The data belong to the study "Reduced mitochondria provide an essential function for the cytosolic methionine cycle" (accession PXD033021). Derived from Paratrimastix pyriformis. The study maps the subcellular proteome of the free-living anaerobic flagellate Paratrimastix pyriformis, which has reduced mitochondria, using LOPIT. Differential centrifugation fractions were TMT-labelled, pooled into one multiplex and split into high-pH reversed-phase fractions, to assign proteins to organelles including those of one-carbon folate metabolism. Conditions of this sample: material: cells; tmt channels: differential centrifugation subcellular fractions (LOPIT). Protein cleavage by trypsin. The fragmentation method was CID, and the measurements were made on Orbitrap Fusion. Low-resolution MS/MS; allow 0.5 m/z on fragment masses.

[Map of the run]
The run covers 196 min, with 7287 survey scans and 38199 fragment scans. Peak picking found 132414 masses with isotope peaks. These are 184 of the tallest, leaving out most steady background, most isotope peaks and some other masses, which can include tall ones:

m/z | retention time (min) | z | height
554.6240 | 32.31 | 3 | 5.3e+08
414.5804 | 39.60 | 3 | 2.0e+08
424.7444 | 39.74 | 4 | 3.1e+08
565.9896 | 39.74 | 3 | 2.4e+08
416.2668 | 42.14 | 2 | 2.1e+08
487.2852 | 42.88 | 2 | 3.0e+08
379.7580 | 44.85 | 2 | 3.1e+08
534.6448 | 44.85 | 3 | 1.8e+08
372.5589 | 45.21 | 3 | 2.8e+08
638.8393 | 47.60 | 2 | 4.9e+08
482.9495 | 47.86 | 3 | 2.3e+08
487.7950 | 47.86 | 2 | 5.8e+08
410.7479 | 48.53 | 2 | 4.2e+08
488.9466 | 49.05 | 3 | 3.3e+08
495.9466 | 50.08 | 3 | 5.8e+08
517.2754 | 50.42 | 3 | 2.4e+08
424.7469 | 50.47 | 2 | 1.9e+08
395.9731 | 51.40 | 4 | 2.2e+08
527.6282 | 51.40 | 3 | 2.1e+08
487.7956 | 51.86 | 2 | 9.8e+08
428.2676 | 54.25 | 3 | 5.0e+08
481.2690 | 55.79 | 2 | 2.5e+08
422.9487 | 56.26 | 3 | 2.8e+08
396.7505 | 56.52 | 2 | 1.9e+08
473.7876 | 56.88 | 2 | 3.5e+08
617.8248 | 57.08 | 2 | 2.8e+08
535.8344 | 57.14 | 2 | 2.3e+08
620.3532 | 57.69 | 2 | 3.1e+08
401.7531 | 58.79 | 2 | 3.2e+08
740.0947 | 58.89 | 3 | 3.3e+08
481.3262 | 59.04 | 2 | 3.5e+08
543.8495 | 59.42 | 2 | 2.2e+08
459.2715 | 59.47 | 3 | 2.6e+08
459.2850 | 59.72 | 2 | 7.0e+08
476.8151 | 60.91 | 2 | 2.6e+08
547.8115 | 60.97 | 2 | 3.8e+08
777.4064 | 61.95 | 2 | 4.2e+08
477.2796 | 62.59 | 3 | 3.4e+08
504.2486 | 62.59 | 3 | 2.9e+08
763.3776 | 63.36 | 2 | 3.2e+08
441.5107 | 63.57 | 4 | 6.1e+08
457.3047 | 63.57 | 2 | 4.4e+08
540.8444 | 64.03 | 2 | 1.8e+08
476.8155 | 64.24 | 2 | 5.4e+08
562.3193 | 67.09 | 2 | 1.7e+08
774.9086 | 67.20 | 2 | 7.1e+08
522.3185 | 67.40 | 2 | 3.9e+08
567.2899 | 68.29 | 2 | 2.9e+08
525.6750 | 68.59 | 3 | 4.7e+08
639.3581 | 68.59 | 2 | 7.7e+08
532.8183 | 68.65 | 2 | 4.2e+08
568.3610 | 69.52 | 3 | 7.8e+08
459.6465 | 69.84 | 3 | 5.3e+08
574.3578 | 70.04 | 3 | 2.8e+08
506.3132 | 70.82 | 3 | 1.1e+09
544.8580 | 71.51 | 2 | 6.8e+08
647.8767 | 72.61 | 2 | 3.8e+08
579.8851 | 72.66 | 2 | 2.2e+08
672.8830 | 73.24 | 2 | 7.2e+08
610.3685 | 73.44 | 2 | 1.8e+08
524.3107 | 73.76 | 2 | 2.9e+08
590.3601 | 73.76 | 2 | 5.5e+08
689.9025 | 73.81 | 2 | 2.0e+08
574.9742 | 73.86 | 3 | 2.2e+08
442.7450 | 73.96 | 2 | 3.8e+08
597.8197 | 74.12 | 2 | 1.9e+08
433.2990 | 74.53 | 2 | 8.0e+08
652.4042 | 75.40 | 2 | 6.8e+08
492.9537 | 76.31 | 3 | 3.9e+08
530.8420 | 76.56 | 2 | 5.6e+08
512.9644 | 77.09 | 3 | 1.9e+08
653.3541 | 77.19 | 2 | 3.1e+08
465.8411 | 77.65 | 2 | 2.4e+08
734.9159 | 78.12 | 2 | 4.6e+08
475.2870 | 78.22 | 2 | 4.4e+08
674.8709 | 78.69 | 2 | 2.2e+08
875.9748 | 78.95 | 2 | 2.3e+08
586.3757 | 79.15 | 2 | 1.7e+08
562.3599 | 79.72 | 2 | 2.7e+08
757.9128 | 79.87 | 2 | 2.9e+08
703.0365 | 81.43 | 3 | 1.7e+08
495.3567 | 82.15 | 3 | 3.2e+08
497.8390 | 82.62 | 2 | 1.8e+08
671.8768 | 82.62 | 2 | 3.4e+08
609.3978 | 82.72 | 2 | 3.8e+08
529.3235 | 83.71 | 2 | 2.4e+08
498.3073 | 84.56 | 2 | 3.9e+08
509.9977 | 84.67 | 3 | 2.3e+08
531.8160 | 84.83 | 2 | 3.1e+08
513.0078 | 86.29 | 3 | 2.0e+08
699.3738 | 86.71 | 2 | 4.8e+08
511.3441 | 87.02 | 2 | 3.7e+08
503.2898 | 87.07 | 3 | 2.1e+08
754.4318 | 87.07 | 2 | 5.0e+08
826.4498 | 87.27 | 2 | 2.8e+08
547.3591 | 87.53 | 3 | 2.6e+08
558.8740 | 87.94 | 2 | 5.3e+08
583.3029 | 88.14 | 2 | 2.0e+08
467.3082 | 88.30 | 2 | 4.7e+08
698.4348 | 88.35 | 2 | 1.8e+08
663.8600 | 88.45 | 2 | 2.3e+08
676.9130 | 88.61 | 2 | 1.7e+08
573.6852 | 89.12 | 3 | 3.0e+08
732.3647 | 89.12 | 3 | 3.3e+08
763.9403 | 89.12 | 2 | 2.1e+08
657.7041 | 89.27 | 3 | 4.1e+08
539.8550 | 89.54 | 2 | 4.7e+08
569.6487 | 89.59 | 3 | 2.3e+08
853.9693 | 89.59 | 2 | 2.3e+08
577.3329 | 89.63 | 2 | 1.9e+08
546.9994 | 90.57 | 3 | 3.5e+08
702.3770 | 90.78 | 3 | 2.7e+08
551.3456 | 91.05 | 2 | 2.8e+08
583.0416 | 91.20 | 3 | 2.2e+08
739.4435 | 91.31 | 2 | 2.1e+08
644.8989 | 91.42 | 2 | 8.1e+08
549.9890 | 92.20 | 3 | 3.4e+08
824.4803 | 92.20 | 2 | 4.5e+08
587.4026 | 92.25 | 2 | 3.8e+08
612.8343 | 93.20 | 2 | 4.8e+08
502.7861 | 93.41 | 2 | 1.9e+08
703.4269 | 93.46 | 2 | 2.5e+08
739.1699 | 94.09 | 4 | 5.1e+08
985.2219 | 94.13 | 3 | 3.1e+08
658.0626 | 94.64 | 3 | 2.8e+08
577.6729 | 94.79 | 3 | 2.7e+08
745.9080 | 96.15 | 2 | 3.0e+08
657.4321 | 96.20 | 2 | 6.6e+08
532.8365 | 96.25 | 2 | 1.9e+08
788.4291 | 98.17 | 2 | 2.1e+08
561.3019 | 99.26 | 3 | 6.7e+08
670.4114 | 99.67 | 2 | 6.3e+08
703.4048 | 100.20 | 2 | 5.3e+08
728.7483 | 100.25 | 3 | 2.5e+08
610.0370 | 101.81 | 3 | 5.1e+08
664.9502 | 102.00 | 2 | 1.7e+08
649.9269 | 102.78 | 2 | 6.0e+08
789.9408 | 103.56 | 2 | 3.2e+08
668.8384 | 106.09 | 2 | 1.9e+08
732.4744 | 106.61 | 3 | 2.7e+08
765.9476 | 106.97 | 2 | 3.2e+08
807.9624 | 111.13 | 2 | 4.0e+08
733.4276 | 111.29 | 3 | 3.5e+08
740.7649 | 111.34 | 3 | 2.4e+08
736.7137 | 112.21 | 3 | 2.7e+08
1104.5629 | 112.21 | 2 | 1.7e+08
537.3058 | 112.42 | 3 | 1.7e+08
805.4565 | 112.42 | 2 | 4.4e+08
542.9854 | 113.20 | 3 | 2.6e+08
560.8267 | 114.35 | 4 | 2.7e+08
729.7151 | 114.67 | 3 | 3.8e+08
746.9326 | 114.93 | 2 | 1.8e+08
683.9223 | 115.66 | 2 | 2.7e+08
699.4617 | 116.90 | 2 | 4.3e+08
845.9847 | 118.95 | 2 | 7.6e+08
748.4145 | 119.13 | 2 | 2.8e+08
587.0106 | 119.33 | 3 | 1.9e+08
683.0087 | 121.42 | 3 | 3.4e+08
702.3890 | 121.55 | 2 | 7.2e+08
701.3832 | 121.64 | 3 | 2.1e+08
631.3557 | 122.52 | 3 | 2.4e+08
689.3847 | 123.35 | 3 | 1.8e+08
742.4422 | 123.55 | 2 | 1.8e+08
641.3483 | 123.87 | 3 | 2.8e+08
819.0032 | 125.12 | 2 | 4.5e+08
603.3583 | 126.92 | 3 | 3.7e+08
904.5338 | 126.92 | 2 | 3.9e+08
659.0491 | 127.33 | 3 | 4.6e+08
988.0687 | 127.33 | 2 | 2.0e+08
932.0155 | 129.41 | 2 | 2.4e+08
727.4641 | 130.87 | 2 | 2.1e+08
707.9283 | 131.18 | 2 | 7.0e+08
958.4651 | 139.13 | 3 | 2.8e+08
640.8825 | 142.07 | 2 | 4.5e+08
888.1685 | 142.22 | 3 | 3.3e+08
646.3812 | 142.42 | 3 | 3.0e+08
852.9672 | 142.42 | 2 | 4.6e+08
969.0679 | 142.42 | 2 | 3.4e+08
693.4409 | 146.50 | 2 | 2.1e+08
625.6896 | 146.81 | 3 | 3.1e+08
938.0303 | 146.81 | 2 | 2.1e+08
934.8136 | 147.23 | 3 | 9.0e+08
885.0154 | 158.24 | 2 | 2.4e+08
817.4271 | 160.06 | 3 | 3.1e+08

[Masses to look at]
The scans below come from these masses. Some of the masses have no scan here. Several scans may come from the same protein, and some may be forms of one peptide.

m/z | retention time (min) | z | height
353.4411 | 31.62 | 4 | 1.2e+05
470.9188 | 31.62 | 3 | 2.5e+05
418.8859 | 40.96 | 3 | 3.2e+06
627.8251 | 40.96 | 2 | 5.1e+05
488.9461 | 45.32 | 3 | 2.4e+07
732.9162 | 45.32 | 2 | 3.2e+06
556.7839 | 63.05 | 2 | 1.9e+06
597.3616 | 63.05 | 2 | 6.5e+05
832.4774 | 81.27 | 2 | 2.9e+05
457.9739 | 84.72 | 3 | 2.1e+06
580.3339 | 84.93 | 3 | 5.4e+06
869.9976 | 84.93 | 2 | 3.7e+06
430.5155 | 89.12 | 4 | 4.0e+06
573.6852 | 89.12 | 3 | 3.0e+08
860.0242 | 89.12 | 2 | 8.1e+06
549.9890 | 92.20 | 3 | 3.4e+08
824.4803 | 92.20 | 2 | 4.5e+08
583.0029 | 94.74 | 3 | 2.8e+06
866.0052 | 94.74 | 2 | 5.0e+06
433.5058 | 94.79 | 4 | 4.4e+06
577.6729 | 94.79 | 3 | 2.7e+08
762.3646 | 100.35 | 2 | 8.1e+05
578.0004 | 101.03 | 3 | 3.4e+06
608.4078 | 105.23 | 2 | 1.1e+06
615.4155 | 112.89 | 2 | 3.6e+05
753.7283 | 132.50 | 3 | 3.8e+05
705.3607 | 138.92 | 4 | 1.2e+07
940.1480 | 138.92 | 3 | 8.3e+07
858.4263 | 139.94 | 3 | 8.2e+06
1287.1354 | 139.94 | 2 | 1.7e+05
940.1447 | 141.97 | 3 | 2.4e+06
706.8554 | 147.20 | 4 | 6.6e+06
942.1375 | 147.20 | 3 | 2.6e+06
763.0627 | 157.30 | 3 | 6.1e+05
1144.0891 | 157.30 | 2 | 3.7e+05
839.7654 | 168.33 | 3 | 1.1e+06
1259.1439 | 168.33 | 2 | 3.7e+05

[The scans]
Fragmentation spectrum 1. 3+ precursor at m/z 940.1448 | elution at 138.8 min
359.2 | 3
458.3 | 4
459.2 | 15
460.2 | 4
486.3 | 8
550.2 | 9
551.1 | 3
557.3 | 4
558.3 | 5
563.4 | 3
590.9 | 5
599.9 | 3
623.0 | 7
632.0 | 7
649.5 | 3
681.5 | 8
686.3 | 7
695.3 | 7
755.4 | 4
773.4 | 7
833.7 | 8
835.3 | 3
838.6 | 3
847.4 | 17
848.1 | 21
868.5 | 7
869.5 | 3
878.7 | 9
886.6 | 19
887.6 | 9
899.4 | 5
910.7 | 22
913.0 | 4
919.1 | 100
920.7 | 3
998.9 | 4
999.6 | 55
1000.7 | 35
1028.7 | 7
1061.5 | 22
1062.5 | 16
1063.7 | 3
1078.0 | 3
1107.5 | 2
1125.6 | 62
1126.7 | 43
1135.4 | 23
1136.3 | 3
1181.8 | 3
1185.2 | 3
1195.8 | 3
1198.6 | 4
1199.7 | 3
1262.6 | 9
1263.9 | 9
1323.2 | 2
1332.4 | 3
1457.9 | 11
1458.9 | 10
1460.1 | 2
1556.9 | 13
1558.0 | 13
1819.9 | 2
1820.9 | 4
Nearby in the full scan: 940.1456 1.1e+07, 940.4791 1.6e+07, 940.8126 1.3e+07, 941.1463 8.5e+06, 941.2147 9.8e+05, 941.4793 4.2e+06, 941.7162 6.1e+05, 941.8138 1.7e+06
Proposed peptides:
1. [+229.1629]-EVVESLIPVFDVHPEYADVM[+15.9949]ER | 99%
Matched peaks: [(550.2, "y4"), (899.4, "y7"), (1125.6, "y9"), (563.4, "y9^2"), (1262.6, "y10"), (632.0, "y10^2"), (681.5, "y11^2"), (1819.9, "y15"), (910.7, "y15^2"), (359.2, "b1"), (458.3, "b2"), (557.3, "b3"), (686.3, "b4"), (773.4, "b5"), (886.6, "b6"), (999.6, "b7"), (1195.8, "b9"), (1457.9, "b11"), (1556.9, "b12"), (847.4, "b13^2"), (1135.4, "b18^2"), (1107.5, "y9-H2O"), (868.5, "b6-H2O"), (838.6, "b13-H2O^2"), (551.1, "y4 13C"), (869.5, "b6-H2O 13C"), (887.6, "b6 13C"), (1000.7, "b7 13C"), (1126.7, "y9 13C"), (1458.9, "b11 13C"), (1558.0, "b12 13C")]

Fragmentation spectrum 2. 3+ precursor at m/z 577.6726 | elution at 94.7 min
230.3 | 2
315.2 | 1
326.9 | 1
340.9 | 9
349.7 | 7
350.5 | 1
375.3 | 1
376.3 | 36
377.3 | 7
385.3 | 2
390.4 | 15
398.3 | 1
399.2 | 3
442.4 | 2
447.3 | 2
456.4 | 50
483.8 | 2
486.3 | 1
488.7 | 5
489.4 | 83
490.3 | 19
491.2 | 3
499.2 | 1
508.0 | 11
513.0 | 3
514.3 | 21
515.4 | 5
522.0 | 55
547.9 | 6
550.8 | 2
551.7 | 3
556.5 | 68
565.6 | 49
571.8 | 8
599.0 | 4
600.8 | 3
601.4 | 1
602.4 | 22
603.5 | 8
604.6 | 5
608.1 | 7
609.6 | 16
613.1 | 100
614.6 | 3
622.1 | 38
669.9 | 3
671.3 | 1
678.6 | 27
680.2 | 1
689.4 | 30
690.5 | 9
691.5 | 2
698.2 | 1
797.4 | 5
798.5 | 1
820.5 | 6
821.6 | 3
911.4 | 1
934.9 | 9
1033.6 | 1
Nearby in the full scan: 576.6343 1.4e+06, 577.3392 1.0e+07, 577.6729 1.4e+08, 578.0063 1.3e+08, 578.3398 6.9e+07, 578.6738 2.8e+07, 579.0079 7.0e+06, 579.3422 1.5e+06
Proposed peptides:
1. [+229.1629]-FHPSVNMSIIK[+229.1629] | 99%
Matched peaks: [(376.3, "y1"), (489.4, "y2"), (602.4, "y3"), (689.4, "y4"), (820.5, "y5"), (1033.6, "y7"), (609.6, "y9^2"), (514.3, "b2"), (349.7, "b4^2"), (797.4, "b5"), (399.2, "b5^2"), (456.4, "b6^2"), (522.0, "b7^2"), (565.6, "b8^2"), (622.1, "b9^2"), (678.6, "b10^2"), (340.9, "b4-H2O^2"), (390.4, "b5-H2O^2"), (556.5, "b8-H2O^2"), (613.1, "b9-H2O^2"), (571.8, "precursor-H2O^3"), (490.3, "y2 13C"), (515.4, "b2 13C"), (603.5, "y3 13C"), (690.5, "y4 13C"), (798.5, "b5 13C"), (821.6, "y5 13C")]

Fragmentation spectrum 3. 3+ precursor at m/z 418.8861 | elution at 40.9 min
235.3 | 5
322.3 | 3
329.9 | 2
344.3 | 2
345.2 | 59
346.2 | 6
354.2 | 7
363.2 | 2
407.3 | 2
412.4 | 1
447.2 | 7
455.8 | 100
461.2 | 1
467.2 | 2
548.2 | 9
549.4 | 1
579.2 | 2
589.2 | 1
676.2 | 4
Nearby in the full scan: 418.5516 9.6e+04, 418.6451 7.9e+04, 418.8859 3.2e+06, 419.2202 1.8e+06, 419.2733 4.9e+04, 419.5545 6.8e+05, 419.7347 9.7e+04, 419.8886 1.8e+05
Proposed peptides:
1. [+229.1629]-DPHQPEFR | 99%
Matched peaks: [(548.2, "y4"), (676.2, "y5"), (407.3, "y6^2"), (455.8, "y7^2"), (579.2, "b3"), (354.2, "b4^2"), (345.2, "b1 or b4-H2O^2")]

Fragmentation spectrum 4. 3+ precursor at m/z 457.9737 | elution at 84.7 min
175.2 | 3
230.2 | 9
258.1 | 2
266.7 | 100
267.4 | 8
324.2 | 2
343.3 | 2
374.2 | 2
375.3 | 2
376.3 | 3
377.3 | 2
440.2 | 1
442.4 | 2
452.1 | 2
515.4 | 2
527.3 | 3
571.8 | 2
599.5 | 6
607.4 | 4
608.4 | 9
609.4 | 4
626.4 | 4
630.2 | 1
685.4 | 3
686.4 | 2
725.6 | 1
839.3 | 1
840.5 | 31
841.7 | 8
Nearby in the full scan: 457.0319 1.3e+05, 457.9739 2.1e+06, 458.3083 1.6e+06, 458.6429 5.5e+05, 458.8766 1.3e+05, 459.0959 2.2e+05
Proposed peptides:
1. [+229.1629]-LLAVVDK[+229.1629]R | 99%
Matched peaks: [(175.2, "y1"), (266.7, "y2^2"), (374.2, "y4^2"), (343.3, "b1"), (527.3, "b3"), (626.4, "b4"), (840.5, "b6"), (599.5, "b7^2"), (608.4, "b4-H2O"), (609.4, "b4-H2O 13C"), (841.7, "b6 13C")]

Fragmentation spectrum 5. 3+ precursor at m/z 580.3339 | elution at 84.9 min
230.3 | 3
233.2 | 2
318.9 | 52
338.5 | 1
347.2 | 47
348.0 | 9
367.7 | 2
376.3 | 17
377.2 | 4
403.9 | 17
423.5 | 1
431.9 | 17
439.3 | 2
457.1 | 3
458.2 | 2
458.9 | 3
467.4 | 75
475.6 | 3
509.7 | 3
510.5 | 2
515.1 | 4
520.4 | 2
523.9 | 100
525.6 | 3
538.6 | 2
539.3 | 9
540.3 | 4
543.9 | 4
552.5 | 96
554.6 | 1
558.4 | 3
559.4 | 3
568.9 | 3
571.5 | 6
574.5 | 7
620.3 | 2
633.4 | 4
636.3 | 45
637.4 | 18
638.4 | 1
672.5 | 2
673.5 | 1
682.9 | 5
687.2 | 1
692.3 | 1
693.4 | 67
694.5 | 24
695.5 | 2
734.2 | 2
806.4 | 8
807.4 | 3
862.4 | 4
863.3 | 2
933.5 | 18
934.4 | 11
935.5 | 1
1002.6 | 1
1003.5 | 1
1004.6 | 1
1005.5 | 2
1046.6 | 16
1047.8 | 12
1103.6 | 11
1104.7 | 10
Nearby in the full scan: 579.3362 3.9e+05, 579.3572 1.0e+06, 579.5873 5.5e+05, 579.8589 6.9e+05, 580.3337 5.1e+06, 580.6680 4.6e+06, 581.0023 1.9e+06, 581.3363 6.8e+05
Proposed peptides:
1. [+229.1629]-VQYNQAIGPYK[+229.1629] | 99%
Matched peaks: [(376.3, "y1"), (539.3, "y2"), (636.3, "y3"), (318.9, "y3^2"), (693.4, "y4"), (347.2, "y4^2"), (806.4, "y5"), (403.9, "y5^2"), (457.1, "b2"), (862.4, "b5"), (431.9, "b5^2"), (933.5, "b6"), (467.4, "b6^2"), (1046.6, "b7"), (523.9, "b7^2"), (1103.6, "b8"), (552.5, "b8^2"), (377.2, "y1 13C"), (540.3, "y2 13C"), (637.4, "y3 13C"), (694.5, "y4 13C"), (807.4, "y5 13C"), (863.3, "b5 13C"), (934.4, "b6 13C"), (1047.8, "b7 13C"), (1104.7, "b8 13C")]

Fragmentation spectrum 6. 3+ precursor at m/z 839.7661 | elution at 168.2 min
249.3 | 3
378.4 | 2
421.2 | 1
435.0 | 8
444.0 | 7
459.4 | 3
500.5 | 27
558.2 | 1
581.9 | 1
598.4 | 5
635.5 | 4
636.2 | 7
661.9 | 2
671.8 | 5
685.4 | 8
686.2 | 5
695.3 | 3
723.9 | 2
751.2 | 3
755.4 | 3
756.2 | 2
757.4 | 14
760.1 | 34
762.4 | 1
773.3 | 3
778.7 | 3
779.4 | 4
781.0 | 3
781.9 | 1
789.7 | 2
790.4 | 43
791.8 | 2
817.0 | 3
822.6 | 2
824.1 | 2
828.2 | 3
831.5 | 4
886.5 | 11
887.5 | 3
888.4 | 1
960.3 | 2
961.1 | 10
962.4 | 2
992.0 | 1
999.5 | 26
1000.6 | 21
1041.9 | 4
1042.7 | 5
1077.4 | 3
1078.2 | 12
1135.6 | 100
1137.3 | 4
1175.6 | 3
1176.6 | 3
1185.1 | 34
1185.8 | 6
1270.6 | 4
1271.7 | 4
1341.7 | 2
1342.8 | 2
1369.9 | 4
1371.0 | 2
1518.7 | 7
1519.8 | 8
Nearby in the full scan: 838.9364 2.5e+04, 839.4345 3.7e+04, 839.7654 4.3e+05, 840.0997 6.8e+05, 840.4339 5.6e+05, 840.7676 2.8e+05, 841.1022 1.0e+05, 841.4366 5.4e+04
Against scan 1, this peptide measures about 301.14 Da lighter. The peaks in common include scan 1's b5, b6 and b7. Moved by the same mass, divided by the ion's charge: that scan's y9 to 824.1 (y7 here), y15 to 1518.7 (y13 here), y15^2 to 760.1 (y13^2 here).
Proposed peptides:
1. [+229.1629]-EVVESLIPVFDVHPEYADVM | 99%
Matched peaks: [(435.0, "y4"), (824.1, "y7"), (1518.7, "y13"), (760.1, "y13^2"), (773.3, "b5"), (886.5, "b6"), (999.5, "b7"), (500.5, "b7^2"), (671.8, "b10^2"), (1041.9, "b16^2"), (1077.4, "b17^2"), (1185.1, "b19^2"), (755.4, "b5-H2O"), (756.2, "b5-H2O 13C"), (887.5, "b6 13C"), (1000.6, "b7 13C"), (1519.8, "y13 13C")]

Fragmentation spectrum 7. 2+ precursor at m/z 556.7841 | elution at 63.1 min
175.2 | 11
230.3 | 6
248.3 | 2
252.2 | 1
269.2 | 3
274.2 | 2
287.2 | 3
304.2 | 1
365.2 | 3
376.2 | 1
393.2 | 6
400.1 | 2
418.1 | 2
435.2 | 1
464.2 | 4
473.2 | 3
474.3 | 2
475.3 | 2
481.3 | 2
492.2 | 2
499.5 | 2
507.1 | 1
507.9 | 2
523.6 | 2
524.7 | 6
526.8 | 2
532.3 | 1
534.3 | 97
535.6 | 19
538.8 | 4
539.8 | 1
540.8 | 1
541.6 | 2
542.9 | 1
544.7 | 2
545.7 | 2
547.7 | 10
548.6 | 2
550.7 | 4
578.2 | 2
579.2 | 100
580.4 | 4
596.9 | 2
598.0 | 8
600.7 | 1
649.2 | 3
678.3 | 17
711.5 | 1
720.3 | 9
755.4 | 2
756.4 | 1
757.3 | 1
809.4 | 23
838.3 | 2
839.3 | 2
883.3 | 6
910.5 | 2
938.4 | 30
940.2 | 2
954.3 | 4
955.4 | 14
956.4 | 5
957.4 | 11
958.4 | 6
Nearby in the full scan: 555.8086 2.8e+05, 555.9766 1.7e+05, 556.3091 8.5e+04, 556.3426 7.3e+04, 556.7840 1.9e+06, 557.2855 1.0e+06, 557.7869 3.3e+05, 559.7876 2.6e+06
Proposed peptides:
1. [+229.1629]-YADVMER | 99%
Matched peaks: [(175.2, "y1"), (534.3, "y4"), (649.2, "y5"), (720.3, "y6"), (393.2, "b1"), (464.2, "b2"), (579.2, "b3"), (678.3, "b4"), (809.4, "b5"), (938.4, "b6"), (287.2, "y2-NH3"), (418.1, "y3-NH3"), (365.2, "a1"), (910.5, "a6"), (547.7, "precursor-H2O^2")]

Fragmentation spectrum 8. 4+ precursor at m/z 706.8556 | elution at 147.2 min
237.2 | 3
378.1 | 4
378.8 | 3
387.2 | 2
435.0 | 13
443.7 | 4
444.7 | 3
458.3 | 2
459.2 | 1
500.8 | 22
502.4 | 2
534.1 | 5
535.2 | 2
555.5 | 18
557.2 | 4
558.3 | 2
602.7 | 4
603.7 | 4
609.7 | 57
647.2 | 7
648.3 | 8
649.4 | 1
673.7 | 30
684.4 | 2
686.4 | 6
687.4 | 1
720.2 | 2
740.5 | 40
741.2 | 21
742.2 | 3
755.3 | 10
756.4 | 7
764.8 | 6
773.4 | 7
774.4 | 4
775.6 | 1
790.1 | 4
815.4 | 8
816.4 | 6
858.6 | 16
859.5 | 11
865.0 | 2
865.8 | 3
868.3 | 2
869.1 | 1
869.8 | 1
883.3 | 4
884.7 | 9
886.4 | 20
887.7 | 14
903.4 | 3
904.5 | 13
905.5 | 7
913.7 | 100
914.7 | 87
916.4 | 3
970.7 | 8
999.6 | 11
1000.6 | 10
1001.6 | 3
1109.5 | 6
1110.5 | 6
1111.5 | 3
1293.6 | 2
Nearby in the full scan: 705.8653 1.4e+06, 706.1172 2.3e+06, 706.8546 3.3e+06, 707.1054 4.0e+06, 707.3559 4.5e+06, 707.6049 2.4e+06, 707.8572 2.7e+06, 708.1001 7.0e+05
Relative to scan 1, the neutral mass is about 5.98 Da heavier. The peaks in common include scan 1's b2, b3, b4, b5, b6 and b7. Shifted by that mass, divided by the ion's charge: that scan's y15^2 to 913.7.
Proposed peptides:
1. [+229.1629]-EVVESLIPVFDVHPEYADVMER, carrying a sodium ion in place of a proton (+21.982 Da) at an undetermined site | 90%
Matched peaks: [(534.1, "y4"), (883.3, "y7"), (1109.5, "y9"), (555.5, "y9^2"), (673.7, "y11^2"), (815.4, "y13^2"), (913.7, "y15^2"), (609.7, "y15^3"), (458.3, "b2"), (557.2, "b3"), (686.4, "b4"), (773.4, "b5"), (886.4, "b6"), (999.6, "b7"), (740.5, "b11^2"), (858.6, "b13^2"), (904.5, "y15-H2O^2"), (755.3, "b5-H2O"), (535.2, "y4 13C"), (687.4, "b4 13C"), (774.4, "b5 13C")]

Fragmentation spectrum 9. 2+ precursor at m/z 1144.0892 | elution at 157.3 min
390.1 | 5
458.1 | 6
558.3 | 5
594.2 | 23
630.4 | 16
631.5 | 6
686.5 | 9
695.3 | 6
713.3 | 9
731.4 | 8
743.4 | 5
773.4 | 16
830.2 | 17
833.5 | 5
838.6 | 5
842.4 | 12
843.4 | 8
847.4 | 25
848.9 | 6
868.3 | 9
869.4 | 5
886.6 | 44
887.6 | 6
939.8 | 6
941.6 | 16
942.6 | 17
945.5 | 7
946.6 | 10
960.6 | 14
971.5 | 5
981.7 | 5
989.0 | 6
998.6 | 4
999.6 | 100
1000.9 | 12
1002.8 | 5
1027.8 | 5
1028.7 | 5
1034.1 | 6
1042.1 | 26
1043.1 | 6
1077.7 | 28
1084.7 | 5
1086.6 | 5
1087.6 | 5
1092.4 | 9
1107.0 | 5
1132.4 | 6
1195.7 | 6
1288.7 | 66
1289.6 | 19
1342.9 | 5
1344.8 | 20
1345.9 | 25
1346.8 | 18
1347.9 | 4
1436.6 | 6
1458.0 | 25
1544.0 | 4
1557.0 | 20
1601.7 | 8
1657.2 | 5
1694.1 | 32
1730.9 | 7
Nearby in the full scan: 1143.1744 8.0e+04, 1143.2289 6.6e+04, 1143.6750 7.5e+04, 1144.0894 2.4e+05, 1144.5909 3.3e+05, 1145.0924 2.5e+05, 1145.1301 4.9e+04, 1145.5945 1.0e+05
Compared with scan 6, this peptide measures about 230.11 Da lighter. The peaks in common include that scan's b5, b6, b7, b16^2 and b17^2. Shifted by that mass: that scan's y7 to 594.2 (y5 here), y13 to 1288.7 (y11 here).
Proposed peptides:
1. [+229.1629]-EVVESLIPVFDVHPEYAD | 99%
Matched peaks: [(594.2, "y5"), (731.4, "y6"), (830.2, "y7"), (945.5, "y8"), (1092.4, "y9"), (1288.7, "y11"), (1601.7, "y14"), (1730.9, "y15"), (686.5, "b4"), (773.4, "b5"), (886.6, "b6"), (999.6, "b7"), (1195.7, "b9"), (1342.9, "b10"), (1458.0, "b11"), (1557.0, "b12"), (1694.1, "b13"), (847.4, "b13^2"), (960.6, "b15^2"), (1042.1, "b16^2"), (1077.7, "b17^2"), (713.3, "y6-H2O"), (981.7, "b7-H2O"), (887.6, "b6 13C"), (1289.6, "y11 13C")]

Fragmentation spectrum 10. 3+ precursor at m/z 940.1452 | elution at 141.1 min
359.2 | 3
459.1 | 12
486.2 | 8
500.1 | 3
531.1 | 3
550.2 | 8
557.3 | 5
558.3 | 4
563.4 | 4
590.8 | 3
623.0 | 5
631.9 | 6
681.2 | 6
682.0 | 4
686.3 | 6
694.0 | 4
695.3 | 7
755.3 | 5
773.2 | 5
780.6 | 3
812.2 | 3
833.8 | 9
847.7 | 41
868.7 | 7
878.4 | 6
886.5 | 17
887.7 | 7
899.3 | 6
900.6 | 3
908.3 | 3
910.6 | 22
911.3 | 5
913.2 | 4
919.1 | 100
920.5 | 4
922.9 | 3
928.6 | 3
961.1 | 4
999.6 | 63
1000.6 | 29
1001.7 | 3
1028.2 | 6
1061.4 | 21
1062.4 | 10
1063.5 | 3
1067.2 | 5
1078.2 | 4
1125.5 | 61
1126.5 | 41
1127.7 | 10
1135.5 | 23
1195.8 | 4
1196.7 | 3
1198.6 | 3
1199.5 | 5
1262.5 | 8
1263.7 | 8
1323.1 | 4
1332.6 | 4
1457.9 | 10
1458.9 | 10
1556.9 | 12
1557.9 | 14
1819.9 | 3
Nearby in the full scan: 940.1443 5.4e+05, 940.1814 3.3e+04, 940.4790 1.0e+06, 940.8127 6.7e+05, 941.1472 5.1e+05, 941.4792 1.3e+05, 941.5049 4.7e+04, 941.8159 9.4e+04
Same precursor as scan 1, but 2 min later. Recurring here: that scan's y7, y9, y9^2, y10, y10^2, y11^2, y15 and y15^2.
Proposed peptides:
1. [+229.1629]-EVVESLIPVFDVHPEYADVM[+15.9949]ER | 99%
Matched peaks: [(550.2, "y4"), (899.3, "y7"), (1125.5, "y9"), (563.4, "y9^2"), (1262.5, "y10"), (631.9, "y10^2"), (681.2, "y11^2"), (1819.9, "y15"), (910.6, "y15^2"), (1067.2, "y18^2"), (359.2, "b1"), (557.3, "b3"), (686.3, "b4"), (886.5, "b6"), (999.6, "b7"), (1195.8, "b9"), (1457.9, "b11"), (1556.9, "b12"), (847.7, "b13^2"), (1135.5, "b18^2"), (887.7, "b6 13C"), (1000.6, "b7 13C"), (1126.5, "y9 13C"), (1196.7, "b9 13C"), (1458.9, "b11 13C")]

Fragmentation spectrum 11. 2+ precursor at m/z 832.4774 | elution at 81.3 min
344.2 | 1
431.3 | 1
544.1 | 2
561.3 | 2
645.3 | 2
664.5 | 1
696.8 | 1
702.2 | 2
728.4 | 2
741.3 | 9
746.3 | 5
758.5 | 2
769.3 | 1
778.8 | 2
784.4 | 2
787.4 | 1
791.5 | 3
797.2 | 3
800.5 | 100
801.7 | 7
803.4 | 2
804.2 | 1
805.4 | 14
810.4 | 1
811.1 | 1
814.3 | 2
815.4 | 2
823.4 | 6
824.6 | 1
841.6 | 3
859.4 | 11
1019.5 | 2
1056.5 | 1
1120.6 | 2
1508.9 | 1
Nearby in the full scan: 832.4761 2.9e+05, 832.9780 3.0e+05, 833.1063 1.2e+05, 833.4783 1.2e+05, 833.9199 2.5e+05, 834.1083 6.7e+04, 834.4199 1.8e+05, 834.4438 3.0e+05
Proposed peptides:
1. [+229.1629]-NSLTTLPM[+15.9949]GGAK[+229.1629] | 99%
Matched peaks: [(561.3, "y4"), (805.4, "y6"), (1120.6, "y9"), (645.3, "b4"), (746.3, "b5"), (859.4, "b6"), (728.4, "b5-H2O"), (841.6, "b6-H2O"), (823.4, "precursor-H2O^2")]

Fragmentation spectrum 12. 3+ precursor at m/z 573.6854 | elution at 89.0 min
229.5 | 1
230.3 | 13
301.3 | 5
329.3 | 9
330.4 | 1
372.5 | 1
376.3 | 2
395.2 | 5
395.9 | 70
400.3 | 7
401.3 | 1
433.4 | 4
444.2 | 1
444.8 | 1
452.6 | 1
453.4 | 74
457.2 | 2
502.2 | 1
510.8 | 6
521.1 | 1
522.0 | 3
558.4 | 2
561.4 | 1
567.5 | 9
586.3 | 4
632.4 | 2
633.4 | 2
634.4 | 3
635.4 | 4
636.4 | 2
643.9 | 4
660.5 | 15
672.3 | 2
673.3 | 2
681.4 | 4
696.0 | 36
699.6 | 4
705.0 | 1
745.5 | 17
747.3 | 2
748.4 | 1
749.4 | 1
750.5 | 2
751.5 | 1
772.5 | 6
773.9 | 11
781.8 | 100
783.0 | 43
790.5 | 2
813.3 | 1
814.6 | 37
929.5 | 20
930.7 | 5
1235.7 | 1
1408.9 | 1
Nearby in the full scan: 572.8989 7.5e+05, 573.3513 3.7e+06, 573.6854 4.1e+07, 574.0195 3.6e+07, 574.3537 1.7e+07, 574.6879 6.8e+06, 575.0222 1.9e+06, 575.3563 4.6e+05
Proposed peptides:
1. [+229.1629]-VAWLDDK[+229.1629]GK[+229.1629] | 99%
Matched peaks: [(376.3, "y1"), (433.4, "y2"), (395.9, "y3^2"), (453.4, "y4^2"), (510.8, "y5^2"), (567.5, "y6^2"), (660.5, "y7^2"), (696.0, "y8^2"), (329.3, "b1"), (400.3, "b2"), (586.3, "b3"), (699.6, "b4"), (814.6, "b5"), (929.5, "b6"), (643.9, "b7^2"), (772.5, "y3-H2O"), (681.4, "b4-H2O"), (301.3, "a1"), (401.3, "b2 13C")]

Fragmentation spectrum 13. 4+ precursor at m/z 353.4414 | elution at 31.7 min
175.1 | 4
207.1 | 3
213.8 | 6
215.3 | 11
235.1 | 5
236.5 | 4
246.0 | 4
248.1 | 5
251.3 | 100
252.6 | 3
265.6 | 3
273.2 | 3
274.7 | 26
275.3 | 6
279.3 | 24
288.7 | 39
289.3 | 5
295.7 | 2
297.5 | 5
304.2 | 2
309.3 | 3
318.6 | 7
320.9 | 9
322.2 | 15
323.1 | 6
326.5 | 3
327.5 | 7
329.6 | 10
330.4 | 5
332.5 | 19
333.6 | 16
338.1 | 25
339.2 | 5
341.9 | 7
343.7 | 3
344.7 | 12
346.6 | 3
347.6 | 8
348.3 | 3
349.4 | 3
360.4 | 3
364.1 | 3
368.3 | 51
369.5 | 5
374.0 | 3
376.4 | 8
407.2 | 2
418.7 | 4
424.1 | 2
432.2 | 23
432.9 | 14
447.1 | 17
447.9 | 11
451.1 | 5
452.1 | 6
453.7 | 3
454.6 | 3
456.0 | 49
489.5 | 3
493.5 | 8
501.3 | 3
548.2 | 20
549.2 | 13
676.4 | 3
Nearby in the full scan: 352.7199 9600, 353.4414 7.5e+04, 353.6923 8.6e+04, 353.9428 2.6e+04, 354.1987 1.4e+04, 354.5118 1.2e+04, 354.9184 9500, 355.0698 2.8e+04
Compared with scan 3, this peptide measures about 156.10 Da heavier. Shared peaks include that scan's y4, y5 and y7^2. Moved by the same mass, divided by the ion's charge: that scan's b4^2 to 432.2 (b5^2 here).
Proposed peptides:
1. [+229.1629]-RDPHQPEFR | 98%
Matched peaks: [(175.1, "y1"), (322.2, "y2"), (548.2, "y4"), (274.7, "y4^2"), (676.4, "y5"), (456.0, "y7^2"), (501.3, "b2"), (251.3, "b2^2"), (368.3, "b4^2"), (432.2, "b5^2"), (288.7, "b5^3"), (320.9, "b6^3")]

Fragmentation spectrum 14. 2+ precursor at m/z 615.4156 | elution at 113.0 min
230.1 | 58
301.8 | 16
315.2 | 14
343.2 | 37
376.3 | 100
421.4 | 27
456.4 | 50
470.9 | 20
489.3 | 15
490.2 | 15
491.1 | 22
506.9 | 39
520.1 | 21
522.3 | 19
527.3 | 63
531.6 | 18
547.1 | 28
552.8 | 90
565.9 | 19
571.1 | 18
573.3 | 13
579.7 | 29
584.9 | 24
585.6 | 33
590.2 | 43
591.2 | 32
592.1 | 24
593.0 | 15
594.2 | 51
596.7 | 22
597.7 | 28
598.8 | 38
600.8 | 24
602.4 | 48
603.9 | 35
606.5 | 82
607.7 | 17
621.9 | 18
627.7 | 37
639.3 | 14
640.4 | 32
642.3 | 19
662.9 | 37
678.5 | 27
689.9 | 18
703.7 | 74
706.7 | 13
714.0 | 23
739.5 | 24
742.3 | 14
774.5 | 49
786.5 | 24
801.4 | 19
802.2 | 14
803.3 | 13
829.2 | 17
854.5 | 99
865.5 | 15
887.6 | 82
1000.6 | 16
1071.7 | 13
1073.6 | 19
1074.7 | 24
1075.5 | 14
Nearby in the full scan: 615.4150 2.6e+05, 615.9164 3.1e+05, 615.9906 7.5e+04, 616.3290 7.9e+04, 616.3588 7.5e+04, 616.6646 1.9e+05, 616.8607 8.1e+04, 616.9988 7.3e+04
Proposed peptides:
1. [+229.1629]-ILAIVDK[+229.1629] | 95%
Matched peaks: [(376.3, "y1"), (590.2, "y3"), (774.5, "y5"), (887.6, "y6"), (343.2, "b1"), (456.4, "b2"), (527.3, "b3"), (640.4, "b4"), (739.5, "b5"), (854.5, "b6"), (315.2, "a1"), (606.5, "precursor-H2O^2")]

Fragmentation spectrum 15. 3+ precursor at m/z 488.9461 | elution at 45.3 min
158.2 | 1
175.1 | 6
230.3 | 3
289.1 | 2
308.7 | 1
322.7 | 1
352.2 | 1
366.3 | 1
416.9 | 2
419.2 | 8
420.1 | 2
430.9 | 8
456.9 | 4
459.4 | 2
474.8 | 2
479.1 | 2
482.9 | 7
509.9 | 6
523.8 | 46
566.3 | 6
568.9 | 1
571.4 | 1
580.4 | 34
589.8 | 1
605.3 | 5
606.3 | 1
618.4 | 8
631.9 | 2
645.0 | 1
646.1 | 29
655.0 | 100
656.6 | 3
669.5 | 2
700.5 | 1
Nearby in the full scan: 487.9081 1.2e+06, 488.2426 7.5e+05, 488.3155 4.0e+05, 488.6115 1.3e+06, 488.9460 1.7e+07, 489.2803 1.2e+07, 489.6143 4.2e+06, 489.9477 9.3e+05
Proposed peptides:
1. [+229.1629]-GK[+229.1629]SEGEIMR | 99%
Matched peaks: [(175.1, "y1"), (419.2, "y3"), (605.3, "y5"), (430.9, "b4^2"), (459.4, "b5^2"), (523.8, "b6^2"), (580.4, "b7^2"), (646.1, "b8^2"), (420.1, "y3 13C"), (606.3, "y5 13C")]

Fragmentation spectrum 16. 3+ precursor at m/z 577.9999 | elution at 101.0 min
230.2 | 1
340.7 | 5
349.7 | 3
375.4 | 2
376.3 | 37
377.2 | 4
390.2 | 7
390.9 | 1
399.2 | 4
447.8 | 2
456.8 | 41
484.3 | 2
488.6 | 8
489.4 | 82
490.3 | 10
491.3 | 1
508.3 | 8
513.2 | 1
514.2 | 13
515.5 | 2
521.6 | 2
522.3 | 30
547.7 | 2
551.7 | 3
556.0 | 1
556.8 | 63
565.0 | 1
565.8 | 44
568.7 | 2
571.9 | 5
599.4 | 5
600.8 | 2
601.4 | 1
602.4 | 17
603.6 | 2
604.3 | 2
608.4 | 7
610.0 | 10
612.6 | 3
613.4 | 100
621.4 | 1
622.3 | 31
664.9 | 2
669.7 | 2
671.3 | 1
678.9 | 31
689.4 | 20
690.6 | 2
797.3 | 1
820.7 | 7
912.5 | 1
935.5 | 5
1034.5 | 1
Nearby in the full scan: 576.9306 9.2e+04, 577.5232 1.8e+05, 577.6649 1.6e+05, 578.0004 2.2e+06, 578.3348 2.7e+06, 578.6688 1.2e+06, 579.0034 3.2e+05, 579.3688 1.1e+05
Compared with scan 2, the neutral mass is about 0.98 Da heavier. The peaks in common include scan 2's b8^2, b9^2, y1, y2, y3, y4, y5 and y9^2.
Proposed peptides:
1. [+229.1629]-FHPSVN[+0.9840]MSIIK[+229.1629] | 99%
Matched peaks: [(376.3, "y1"), (489.4, "y2"), (602.4, "y3"), (689.4, "y4"), (820.7, "y5"), (935.5, "y6"), (610.0, "y9^2"), (514.2, "b2"), (349.7, "b4^2"), (399.2, "b5^2"), (912.5, "b6"), (456.8, "b6^2"), (522.3, "b7^2"), (565.8, "b8^2"), (622.3, "b9^2"), (390.2, "b5-H2O^2"), (556.8, "b8-H2O^2"), (613.4, "b9-H2O^2"), (490.3, "y2 13C"), (603.6, "y3 13C"), (690.6, "y4 13C")]

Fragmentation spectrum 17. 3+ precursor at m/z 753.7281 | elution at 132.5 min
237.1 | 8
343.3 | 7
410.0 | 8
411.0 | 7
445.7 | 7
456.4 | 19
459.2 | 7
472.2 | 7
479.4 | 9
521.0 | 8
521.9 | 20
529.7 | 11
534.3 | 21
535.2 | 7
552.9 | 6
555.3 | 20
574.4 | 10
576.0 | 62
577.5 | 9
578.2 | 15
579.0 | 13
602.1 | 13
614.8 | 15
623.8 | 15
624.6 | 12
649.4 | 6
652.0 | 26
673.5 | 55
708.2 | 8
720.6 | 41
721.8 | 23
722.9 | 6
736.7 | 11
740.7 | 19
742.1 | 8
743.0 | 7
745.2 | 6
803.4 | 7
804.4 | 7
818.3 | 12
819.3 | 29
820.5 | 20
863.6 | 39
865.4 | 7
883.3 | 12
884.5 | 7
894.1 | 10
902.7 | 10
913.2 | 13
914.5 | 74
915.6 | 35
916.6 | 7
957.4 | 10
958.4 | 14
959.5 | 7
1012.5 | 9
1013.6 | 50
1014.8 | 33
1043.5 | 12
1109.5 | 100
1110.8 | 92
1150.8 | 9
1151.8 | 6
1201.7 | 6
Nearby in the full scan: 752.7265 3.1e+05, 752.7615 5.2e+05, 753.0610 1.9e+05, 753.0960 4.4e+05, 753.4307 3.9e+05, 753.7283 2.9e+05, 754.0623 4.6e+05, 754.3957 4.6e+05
Compared with scan 8, the neutral mass is about 565.23 Da lighter. The peaks in common include that scan's y4, y7, y9, y9^2 and y11^2. Moved by the same mass, divided by the ion's charge: scan 8's b13^2 to 576.0 (b8^2 here).
Proposed peptides:
1. [+229.1629]-LIPVFDVHPEYADVMER | 99%
Matched peaks: [(534.3, "y4"), (649.4, "y5"), (883.3, "y7"), (1012.5, "y8"), (1109.5, "y9"), (555.3, "y9^2"), (623.8, "y10^2"), (673.5, "y11^2"), (902.7, "y15^2"), (602.1, "y15^3"), (343.3, "b1"), (456.4, "b2"), (914.5, "b6"), (1013.6, "b7"), (1150.8, "b8"), (576.0, "b8^2"), (624.6, "b9^2"), (863.6, "b13^2"), (913.2, "b14^2"), (865.4, "y7-H2O"), (614.8, "y10-H2O^2"), (535.2, "y4 13C"), (915.6, "b6 13C"), (1151.8, "b8 13C")]

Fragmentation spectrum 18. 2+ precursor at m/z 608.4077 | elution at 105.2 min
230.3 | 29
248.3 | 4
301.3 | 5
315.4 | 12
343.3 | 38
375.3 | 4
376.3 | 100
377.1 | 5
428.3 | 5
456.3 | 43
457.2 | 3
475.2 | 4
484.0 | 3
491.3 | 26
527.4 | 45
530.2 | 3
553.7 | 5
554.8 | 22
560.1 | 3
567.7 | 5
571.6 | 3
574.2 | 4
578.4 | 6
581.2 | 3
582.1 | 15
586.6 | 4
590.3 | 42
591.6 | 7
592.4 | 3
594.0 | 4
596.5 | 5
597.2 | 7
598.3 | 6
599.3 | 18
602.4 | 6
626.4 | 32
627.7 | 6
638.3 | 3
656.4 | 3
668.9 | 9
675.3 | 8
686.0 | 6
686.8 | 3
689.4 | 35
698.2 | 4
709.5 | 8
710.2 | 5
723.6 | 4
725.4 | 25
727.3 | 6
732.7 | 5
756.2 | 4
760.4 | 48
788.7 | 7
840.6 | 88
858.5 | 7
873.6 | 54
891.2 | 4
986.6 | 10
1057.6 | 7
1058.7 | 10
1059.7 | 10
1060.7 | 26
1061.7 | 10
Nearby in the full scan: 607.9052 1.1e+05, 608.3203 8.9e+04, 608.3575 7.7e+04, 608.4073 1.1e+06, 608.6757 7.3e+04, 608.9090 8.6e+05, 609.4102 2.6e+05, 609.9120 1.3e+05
Relative to scan 4, this peptide measures about 156.10 Da lighter. Shared peaks include that scan's b1, b3, b4 and b6.
Proposed peptides:
1. [+229.1629]-LLAVVDK[+229.1629] | 99%
Matched peaks: [(376.3, "y1"), (491.3, "y2"), (590.3, "y3"), (689.4, "y4"), (760.4, "y5"), (873.6, "y6"), (343.3, "b1"), (456.3, "b2"), (527.4, "b3"), (626.4, "b4"), (725.4, "b5"), (840.6, "b6"), (315.4, "a1"), (599.3, "precursor-H2O^2"), (457.2, "b2 13C")]

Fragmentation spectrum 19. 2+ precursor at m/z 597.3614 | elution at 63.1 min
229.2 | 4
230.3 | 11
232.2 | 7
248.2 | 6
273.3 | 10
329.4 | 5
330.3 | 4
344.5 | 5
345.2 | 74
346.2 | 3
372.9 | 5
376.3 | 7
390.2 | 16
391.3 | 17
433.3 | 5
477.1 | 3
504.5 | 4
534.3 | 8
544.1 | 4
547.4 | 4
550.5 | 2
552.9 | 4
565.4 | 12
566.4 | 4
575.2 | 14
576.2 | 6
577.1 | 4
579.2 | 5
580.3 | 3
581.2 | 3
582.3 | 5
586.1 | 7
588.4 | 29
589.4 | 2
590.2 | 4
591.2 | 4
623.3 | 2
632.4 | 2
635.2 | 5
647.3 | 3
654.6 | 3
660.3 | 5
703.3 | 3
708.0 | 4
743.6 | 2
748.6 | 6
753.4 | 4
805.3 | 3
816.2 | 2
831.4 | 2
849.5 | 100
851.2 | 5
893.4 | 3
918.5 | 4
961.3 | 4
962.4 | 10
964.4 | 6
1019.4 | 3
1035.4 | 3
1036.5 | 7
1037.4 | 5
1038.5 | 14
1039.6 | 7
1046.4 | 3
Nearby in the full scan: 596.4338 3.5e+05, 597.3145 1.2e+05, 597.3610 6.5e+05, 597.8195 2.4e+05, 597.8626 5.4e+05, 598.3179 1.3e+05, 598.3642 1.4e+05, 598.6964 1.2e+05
Proposed peptides:
1. [+229.1629]-N[+0.9840]TTLTGK[+229.1629] | 99%
Matched peaks: [(376.3, "y1"), (433.3, "y2"), (534.3, "y3"), (647.3, "y4"), (748.6, "y5"), (849.5, "y6"), (345.2, "b1"), (547.4, "b3"), (660.3, "b4"), (831.4, "y6-H2O"), (632.4, "a4"), (588.4, "precursor-H2O^2")]

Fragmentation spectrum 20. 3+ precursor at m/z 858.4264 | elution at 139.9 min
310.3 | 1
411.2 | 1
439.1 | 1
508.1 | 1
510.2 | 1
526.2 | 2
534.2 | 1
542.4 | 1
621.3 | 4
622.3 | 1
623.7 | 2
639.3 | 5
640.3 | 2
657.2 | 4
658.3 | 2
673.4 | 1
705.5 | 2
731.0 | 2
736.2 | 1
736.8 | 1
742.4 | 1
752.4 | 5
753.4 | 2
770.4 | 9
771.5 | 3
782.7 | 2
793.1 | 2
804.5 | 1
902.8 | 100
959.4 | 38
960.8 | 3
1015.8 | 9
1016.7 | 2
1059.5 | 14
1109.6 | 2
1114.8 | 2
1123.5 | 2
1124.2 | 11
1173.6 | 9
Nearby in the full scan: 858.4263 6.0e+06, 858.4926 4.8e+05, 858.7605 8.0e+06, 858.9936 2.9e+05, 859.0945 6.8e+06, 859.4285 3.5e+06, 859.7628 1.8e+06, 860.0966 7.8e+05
Relative to scan 17, this peptide measures about 314.09 Da heavier. The peaks in common include scan 17's y9 and y15^2. Moved by the same mass: that scan's b1 to 657.2 (b6 here), b2 to 770.4 (b7 here).
Proposed peptides:
1. EVVESLIPVFDVHPEYADVMER | 99%
Matched peaks: [(1109.6, "y9"), (731.0, "y12^2"), (902.8, "y15^2"), (959.4, "y16^2"), (1015.8, "y17^2"), (1059.5, "y18^2"), (1173.6, "y20^2"), (657.2, "b6"), (770.4, "b7"), (639.3, "b6-H2O"), (752.4, "b7-H2O"), (640.3, "b6-H2O 13C"), (658.3, "b6 13C"), (753.4, "b7-H2O 13C"), (771.5, "b7 13C")]

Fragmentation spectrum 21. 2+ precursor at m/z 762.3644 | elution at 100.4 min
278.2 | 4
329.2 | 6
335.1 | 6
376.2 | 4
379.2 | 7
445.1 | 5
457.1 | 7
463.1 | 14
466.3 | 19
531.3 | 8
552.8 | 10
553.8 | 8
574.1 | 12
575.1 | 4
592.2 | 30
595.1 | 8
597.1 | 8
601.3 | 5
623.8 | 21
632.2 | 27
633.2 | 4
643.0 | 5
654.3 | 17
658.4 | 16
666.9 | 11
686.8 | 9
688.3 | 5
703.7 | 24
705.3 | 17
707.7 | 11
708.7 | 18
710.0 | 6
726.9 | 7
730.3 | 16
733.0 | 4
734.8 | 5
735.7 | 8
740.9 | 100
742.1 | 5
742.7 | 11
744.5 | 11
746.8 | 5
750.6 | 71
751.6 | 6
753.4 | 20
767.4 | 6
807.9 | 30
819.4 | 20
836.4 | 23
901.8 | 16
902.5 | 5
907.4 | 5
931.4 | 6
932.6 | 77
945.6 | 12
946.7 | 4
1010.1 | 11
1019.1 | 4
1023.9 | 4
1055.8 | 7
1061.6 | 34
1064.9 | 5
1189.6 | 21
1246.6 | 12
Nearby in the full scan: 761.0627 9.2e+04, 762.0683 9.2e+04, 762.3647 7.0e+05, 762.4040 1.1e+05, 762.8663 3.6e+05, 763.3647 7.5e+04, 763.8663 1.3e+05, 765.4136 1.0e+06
Proposed peptides:
1. [+229.1629]-VC[+57.0215]QAMIEQGC[+57.0215]V | 99%
Matched peaks: [(278.2, "y2"), (335.1, "y3"), (463.1, "y4"), (592.2, "y5"), (705.3, "y6"), (836.4, "y7"), (907.4, "y8"), (329.2, "b1"), (819.4, "b5"), (932.6, "b6"), (1061.6, "b7"), (1189.6, "b8"), (1246.6, "b9"), (574.1, "y5-H2O"), (753.4, "precursor-H2O^2"), (575.1, "y5-H2O 13C")]

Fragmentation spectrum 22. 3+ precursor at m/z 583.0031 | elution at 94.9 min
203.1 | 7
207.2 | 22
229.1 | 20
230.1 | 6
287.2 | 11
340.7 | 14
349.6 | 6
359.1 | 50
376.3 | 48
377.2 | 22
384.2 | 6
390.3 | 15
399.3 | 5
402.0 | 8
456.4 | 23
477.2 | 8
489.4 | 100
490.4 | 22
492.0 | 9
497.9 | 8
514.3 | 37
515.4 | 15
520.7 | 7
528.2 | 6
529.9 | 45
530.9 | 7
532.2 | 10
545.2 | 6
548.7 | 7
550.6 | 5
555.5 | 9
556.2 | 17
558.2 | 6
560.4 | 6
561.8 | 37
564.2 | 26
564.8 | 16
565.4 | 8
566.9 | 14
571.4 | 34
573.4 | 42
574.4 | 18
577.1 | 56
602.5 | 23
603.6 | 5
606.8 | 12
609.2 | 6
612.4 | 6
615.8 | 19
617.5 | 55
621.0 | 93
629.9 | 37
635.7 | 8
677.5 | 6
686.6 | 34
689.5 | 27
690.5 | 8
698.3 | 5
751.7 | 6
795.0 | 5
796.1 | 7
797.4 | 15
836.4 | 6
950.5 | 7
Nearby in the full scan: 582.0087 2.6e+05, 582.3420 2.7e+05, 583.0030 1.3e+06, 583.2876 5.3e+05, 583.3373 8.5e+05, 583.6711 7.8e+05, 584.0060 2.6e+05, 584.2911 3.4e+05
Relative to scan 2, this peptide measures about 15.99 Da heavier. Recurring here: that scan's b2, b5, b5^2, b6^2, y1, y2, y3 and y4. Shifted by that mass, divided by the ion's charge: that scan's b7^2 to 529.9, b8^2 to 573.4, b9^2 to 629.9, b10^2 to 686.6, y9^2 to 617.5.
Proposed peptides:
1. [+229.1629]-FHPSVNM[+15.9949]SIIK[+229.1629] | 99%
Matched peaks: [(376.3, "y1"), (489.4, "y2"), (602.5, "y3"), (689.5, "y4"), (950.5, "y6"), (617.5, "y9^2"), (514.3, "b2"), (698.3, "b4"), (797.4, "b5"), (399.3, "b5^2"), (456.4, "b6^2"), (529.9, "b7^2"), (573.4, "b8^2"), (629.9, "b9^2"), (686.6, "b10^2"), (390.3, "b5-H2O^2"), (520.7, "b7-H2O^2"), (621.0, "b9-H2O^2"), (577.1, "precursor-H2O^3"), (490.4, "y2 13C"), (515.4, "b2 13C"), (603.6, "y3 13C"), (690.5, "y4 13C")]

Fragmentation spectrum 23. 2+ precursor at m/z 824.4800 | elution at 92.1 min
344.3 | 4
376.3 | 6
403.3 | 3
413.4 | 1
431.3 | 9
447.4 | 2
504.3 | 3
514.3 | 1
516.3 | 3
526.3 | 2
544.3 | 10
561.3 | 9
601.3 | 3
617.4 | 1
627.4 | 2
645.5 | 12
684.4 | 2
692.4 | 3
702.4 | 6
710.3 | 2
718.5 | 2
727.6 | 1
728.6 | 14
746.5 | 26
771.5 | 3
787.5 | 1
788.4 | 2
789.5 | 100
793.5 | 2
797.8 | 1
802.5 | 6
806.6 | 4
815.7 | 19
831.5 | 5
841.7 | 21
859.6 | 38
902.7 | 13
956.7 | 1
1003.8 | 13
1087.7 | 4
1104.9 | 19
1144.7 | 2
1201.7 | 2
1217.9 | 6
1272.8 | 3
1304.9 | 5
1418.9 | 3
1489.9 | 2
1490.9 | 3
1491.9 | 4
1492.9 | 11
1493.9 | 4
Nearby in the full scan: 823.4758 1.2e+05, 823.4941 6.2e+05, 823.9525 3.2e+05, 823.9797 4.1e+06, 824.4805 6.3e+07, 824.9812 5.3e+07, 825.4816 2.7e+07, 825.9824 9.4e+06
Against scan 11, the neutral mass is about 15.99 Da lighter. Shared peaks include that scan's b4, b5, b6 and y4. Shifted by that mass: that scan's y6 to 789.5, y9 to 1104.9.
Proposed peptides:
1. [+229.1629]-NSLTTLPMGGAK[+229.1629] | 99%
Matched peaks: [(376.3, "y1"), (447.4, "y2"), (504.3, "y3"), (561.3, "y4"), (692.4, "y5"), (789.5, "y6"), (902.7, "y7"), (1003.8, "y8"), (1104.9, "y9"), (1217.9, "y10"), (1304.9, "y11"), (344.3, "b1"), (431.3, "b2"), (645.5, "b4"), (746.5, "b5"), (859.6, "b6"), (956.7, "b7"), (1144.7, "b9"), (1201.7, "b10"), (1272.8, "b11"), (771.5, "y6-H2O"), (526.3, "b3-H2O"), (728.6, "b5-H2O"), (841.7, "b6-H2O"), (403.3, "a2"), (516.3, "a3"), (718.5, "a5"), (831.5, "a6"), (815.7, "precursor-H2O^2")]

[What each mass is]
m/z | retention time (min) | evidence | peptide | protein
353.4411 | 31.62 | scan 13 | [+229.1629]-RDPHQPEFR | Glutamate dehydrogenase (A0ABQ8UHX7)
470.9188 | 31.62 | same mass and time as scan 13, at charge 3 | [+229.1629]-RDPHQPEFR | Glutamate dehydrogenase (A0ABQ8UHX7)
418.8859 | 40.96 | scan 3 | [+229.1629]-DPHQPEFR | Glutamate dehydrogenase (A0ABQ8UHX7)
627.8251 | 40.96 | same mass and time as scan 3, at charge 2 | [+229.1629]-DPHQPEFR | Glutamate dehydrogenase (A0ABQ8UHX7)
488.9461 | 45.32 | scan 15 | [+229.1629]-GK[+229.1629]SEGEIMR | a variant or close relative of Glutamate dehydrogenase (A0ABQ8UHX7)
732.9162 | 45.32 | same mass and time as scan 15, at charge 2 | [+229.1629]-GK[+229.1629]SEGEIMR | a variant or close relative of Glutamate dehydrogenase (A0ABQ8UHX7)
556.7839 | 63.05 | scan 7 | [+229.1629]-YADVMER | Glutamate dehydrogenase (A0ABQ8UHX7)
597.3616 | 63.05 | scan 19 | [+229.1629]-N[+0.9840]TTLTGK[+229.1629] | a variant or close relative of Glutamate dehydrogenase (A0ABQ8UHX7)
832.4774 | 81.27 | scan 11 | [+229.1629]-NSLTTLPM[+15.9949]GGAK[+229.1629] | Glutamate dehydrogenase (A0ABQ8UHX7)
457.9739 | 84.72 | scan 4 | [+229.1629]-LLAVVDK[+229.1629]R | Glutamate dehydrogenase (A0ABQ8UHX7)
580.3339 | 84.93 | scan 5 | [+229.1629]-VQYNQAIGPYK[+229.1629] | Glutamate dehydrogenase (A0ABQ8UHX7)
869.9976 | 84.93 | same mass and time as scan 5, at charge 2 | [+229.1629]-VQYNQAIGPYK[+229.1629] | Glutamate dehydrogenase (A0ABQ8UHX7)
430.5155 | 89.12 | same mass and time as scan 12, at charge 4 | [+229.1629]-VAWLDDK[+229.1629]GK[+229.1629] | Glutamate dehydrogenase (A0ABQ8UHX7)
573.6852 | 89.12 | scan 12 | [+229.1629]-VAWLDDK[+229.1629]GK[+229.1629] | Glutamate dehydrogenase (A0ABQ8UHX7)
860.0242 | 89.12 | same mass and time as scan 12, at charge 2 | [+229.1629]-VAWLDDK[+229.1629]GK[+229.1629] | Glutamate dehydrogenase (A0ABQ8UHX7)
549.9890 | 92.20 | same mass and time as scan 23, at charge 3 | [+229.1629]-NSLTTLPMGGAK[+229.1629] | Glutamate dehydrogenase (A0ABQ8UHX7)
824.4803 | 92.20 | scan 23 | [+229.1629]-NSLTTLPMGGAK[+229.1629] | Glutamate dehydrogenase (A0ABQ8UHX7)
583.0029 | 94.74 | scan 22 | [+229.1629]-FHPSVNM[+15.9949]SIIK[+229.1629] | Glutamate dehydrogenase (A0ABQ8UHX7)
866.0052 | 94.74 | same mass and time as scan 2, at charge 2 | [+229.1629]-FHPSVNMSIIK[+229.1629] | Glutamate dehydrogenase (A0ABQ8UHX7)
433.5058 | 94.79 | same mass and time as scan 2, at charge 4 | [+229.1629]-FHPSVNMSIIK[+229.1629] | Glutamate dehydrogenase (A0ABQ8UHX7)
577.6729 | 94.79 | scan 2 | [+229.1629]-FHPSVNMSIIK[+229.1629] | Glutamate dehydrogenase (A0ABQ8UHX7)
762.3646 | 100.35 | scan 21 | [+229.1629]-VC[+57.0215]QAMIEQGC[+57.0215]V | a variant or close relative of Glutamate dehydrogenase (A0ABQ8UHX7)
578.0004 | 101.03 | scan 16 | [+229.1629]-FHPSVN[+0.9840]MSIIK[+229.1629] | Glutamate dehydrogenase (A0ABQ8UHX7)
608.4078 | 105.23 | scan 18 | [+229.1629]-LLAVVDK[+229.1629] | Glutamate dehydrogenase (A0ABQ8UHX7)
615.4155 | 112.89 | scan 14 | [+229.1629]-ILAIVDK[+229.1629] | a variant or close relative of Glutamate dehydrogenase (A0ABQ8UHX7)
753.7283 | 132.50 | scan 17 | [+229.1629]-LIPVFDVHPEYADVMER | Glutamate dehydrogenase (A0ABQ8UHX7)
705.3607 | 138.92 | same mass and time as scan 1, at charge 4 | [+229.1629]-EVVESLIPVFDVHPEYADVM[+15.9949]ER | Glutamate dehydrogenase (A0ABQ8UHX7)
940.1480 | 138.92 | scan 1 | [+229.1629]-EVVESLIPVFDVHPEYADVM[+15.9949]ER | Glutamate dehydrogenase (A0ABQ8UHX7)
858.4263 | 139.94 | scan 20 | EVVESLIPVFDVHPEYADVMER | Glutamate dehydrogenase (A0ABQ8UHX7)
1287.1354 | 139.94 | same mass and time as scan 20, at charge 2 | EVVESLIPVFDVHPEYADVMER | Glutamate dehydrogenase (A0ABQ8UHX7)
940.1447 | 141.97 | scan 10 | [+229.1629]-EVVESLIPVFDVHPEYADVM[+15.9949]ER | Glutamate dehydrogenase (A0ABQ8UHX7)
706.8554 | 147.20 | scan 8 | [+229.1629]-EVVESLIPVFDVHPEYADVMER and a sodium ion in place of a proton (+21.982 Da), position not fixed by the fragments | Glutamate dehydrogenase (A0ABQ8UHX7)
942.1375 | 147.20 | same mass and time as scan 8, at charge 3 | [+229.1629]-EVVESLIPVFDVHPEYADVMER plus a sodium ion in place of a proton (+21.982 Da), site not determined | Glutamate dehydrogenase (A0ABQ8UHX7)
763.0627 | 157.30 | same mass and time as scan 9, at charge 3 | [+229.1629]-EVVESLIPVFDVHPEYAD | Glutamate dehydrogenase (A0ABQ8UHX7)
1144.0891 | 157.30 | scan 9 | [+229.1629]-EVVESLIPVFDVHPEYAD | Glutamate dehydrogenase (A0ABQ8UHX7)
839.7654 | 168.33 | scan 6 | [+229.1629]-EVVESLIPVFDVHPEYADVM | Glutamate dehydrogenase (A0ABQ8UHX7)
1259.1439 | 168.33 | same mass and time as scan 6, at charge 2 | [+229.1629]-EVVESLIPVFDVHPEYADVM | Glutamate dehydrogenase (A0ABQ8UHX7)

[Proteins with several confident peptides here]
- Scans 1, 2, 3, 4, 5, 6, 7, 8, 9, 10, 11, 12, 13, 14, 15, 16, 17, 18, 19, 20, 21, 22 and 23: 17 peptides of Glutamate dehydrogenase (PAPYR_6291, A0ABQ8UHX7) or of its close relatives.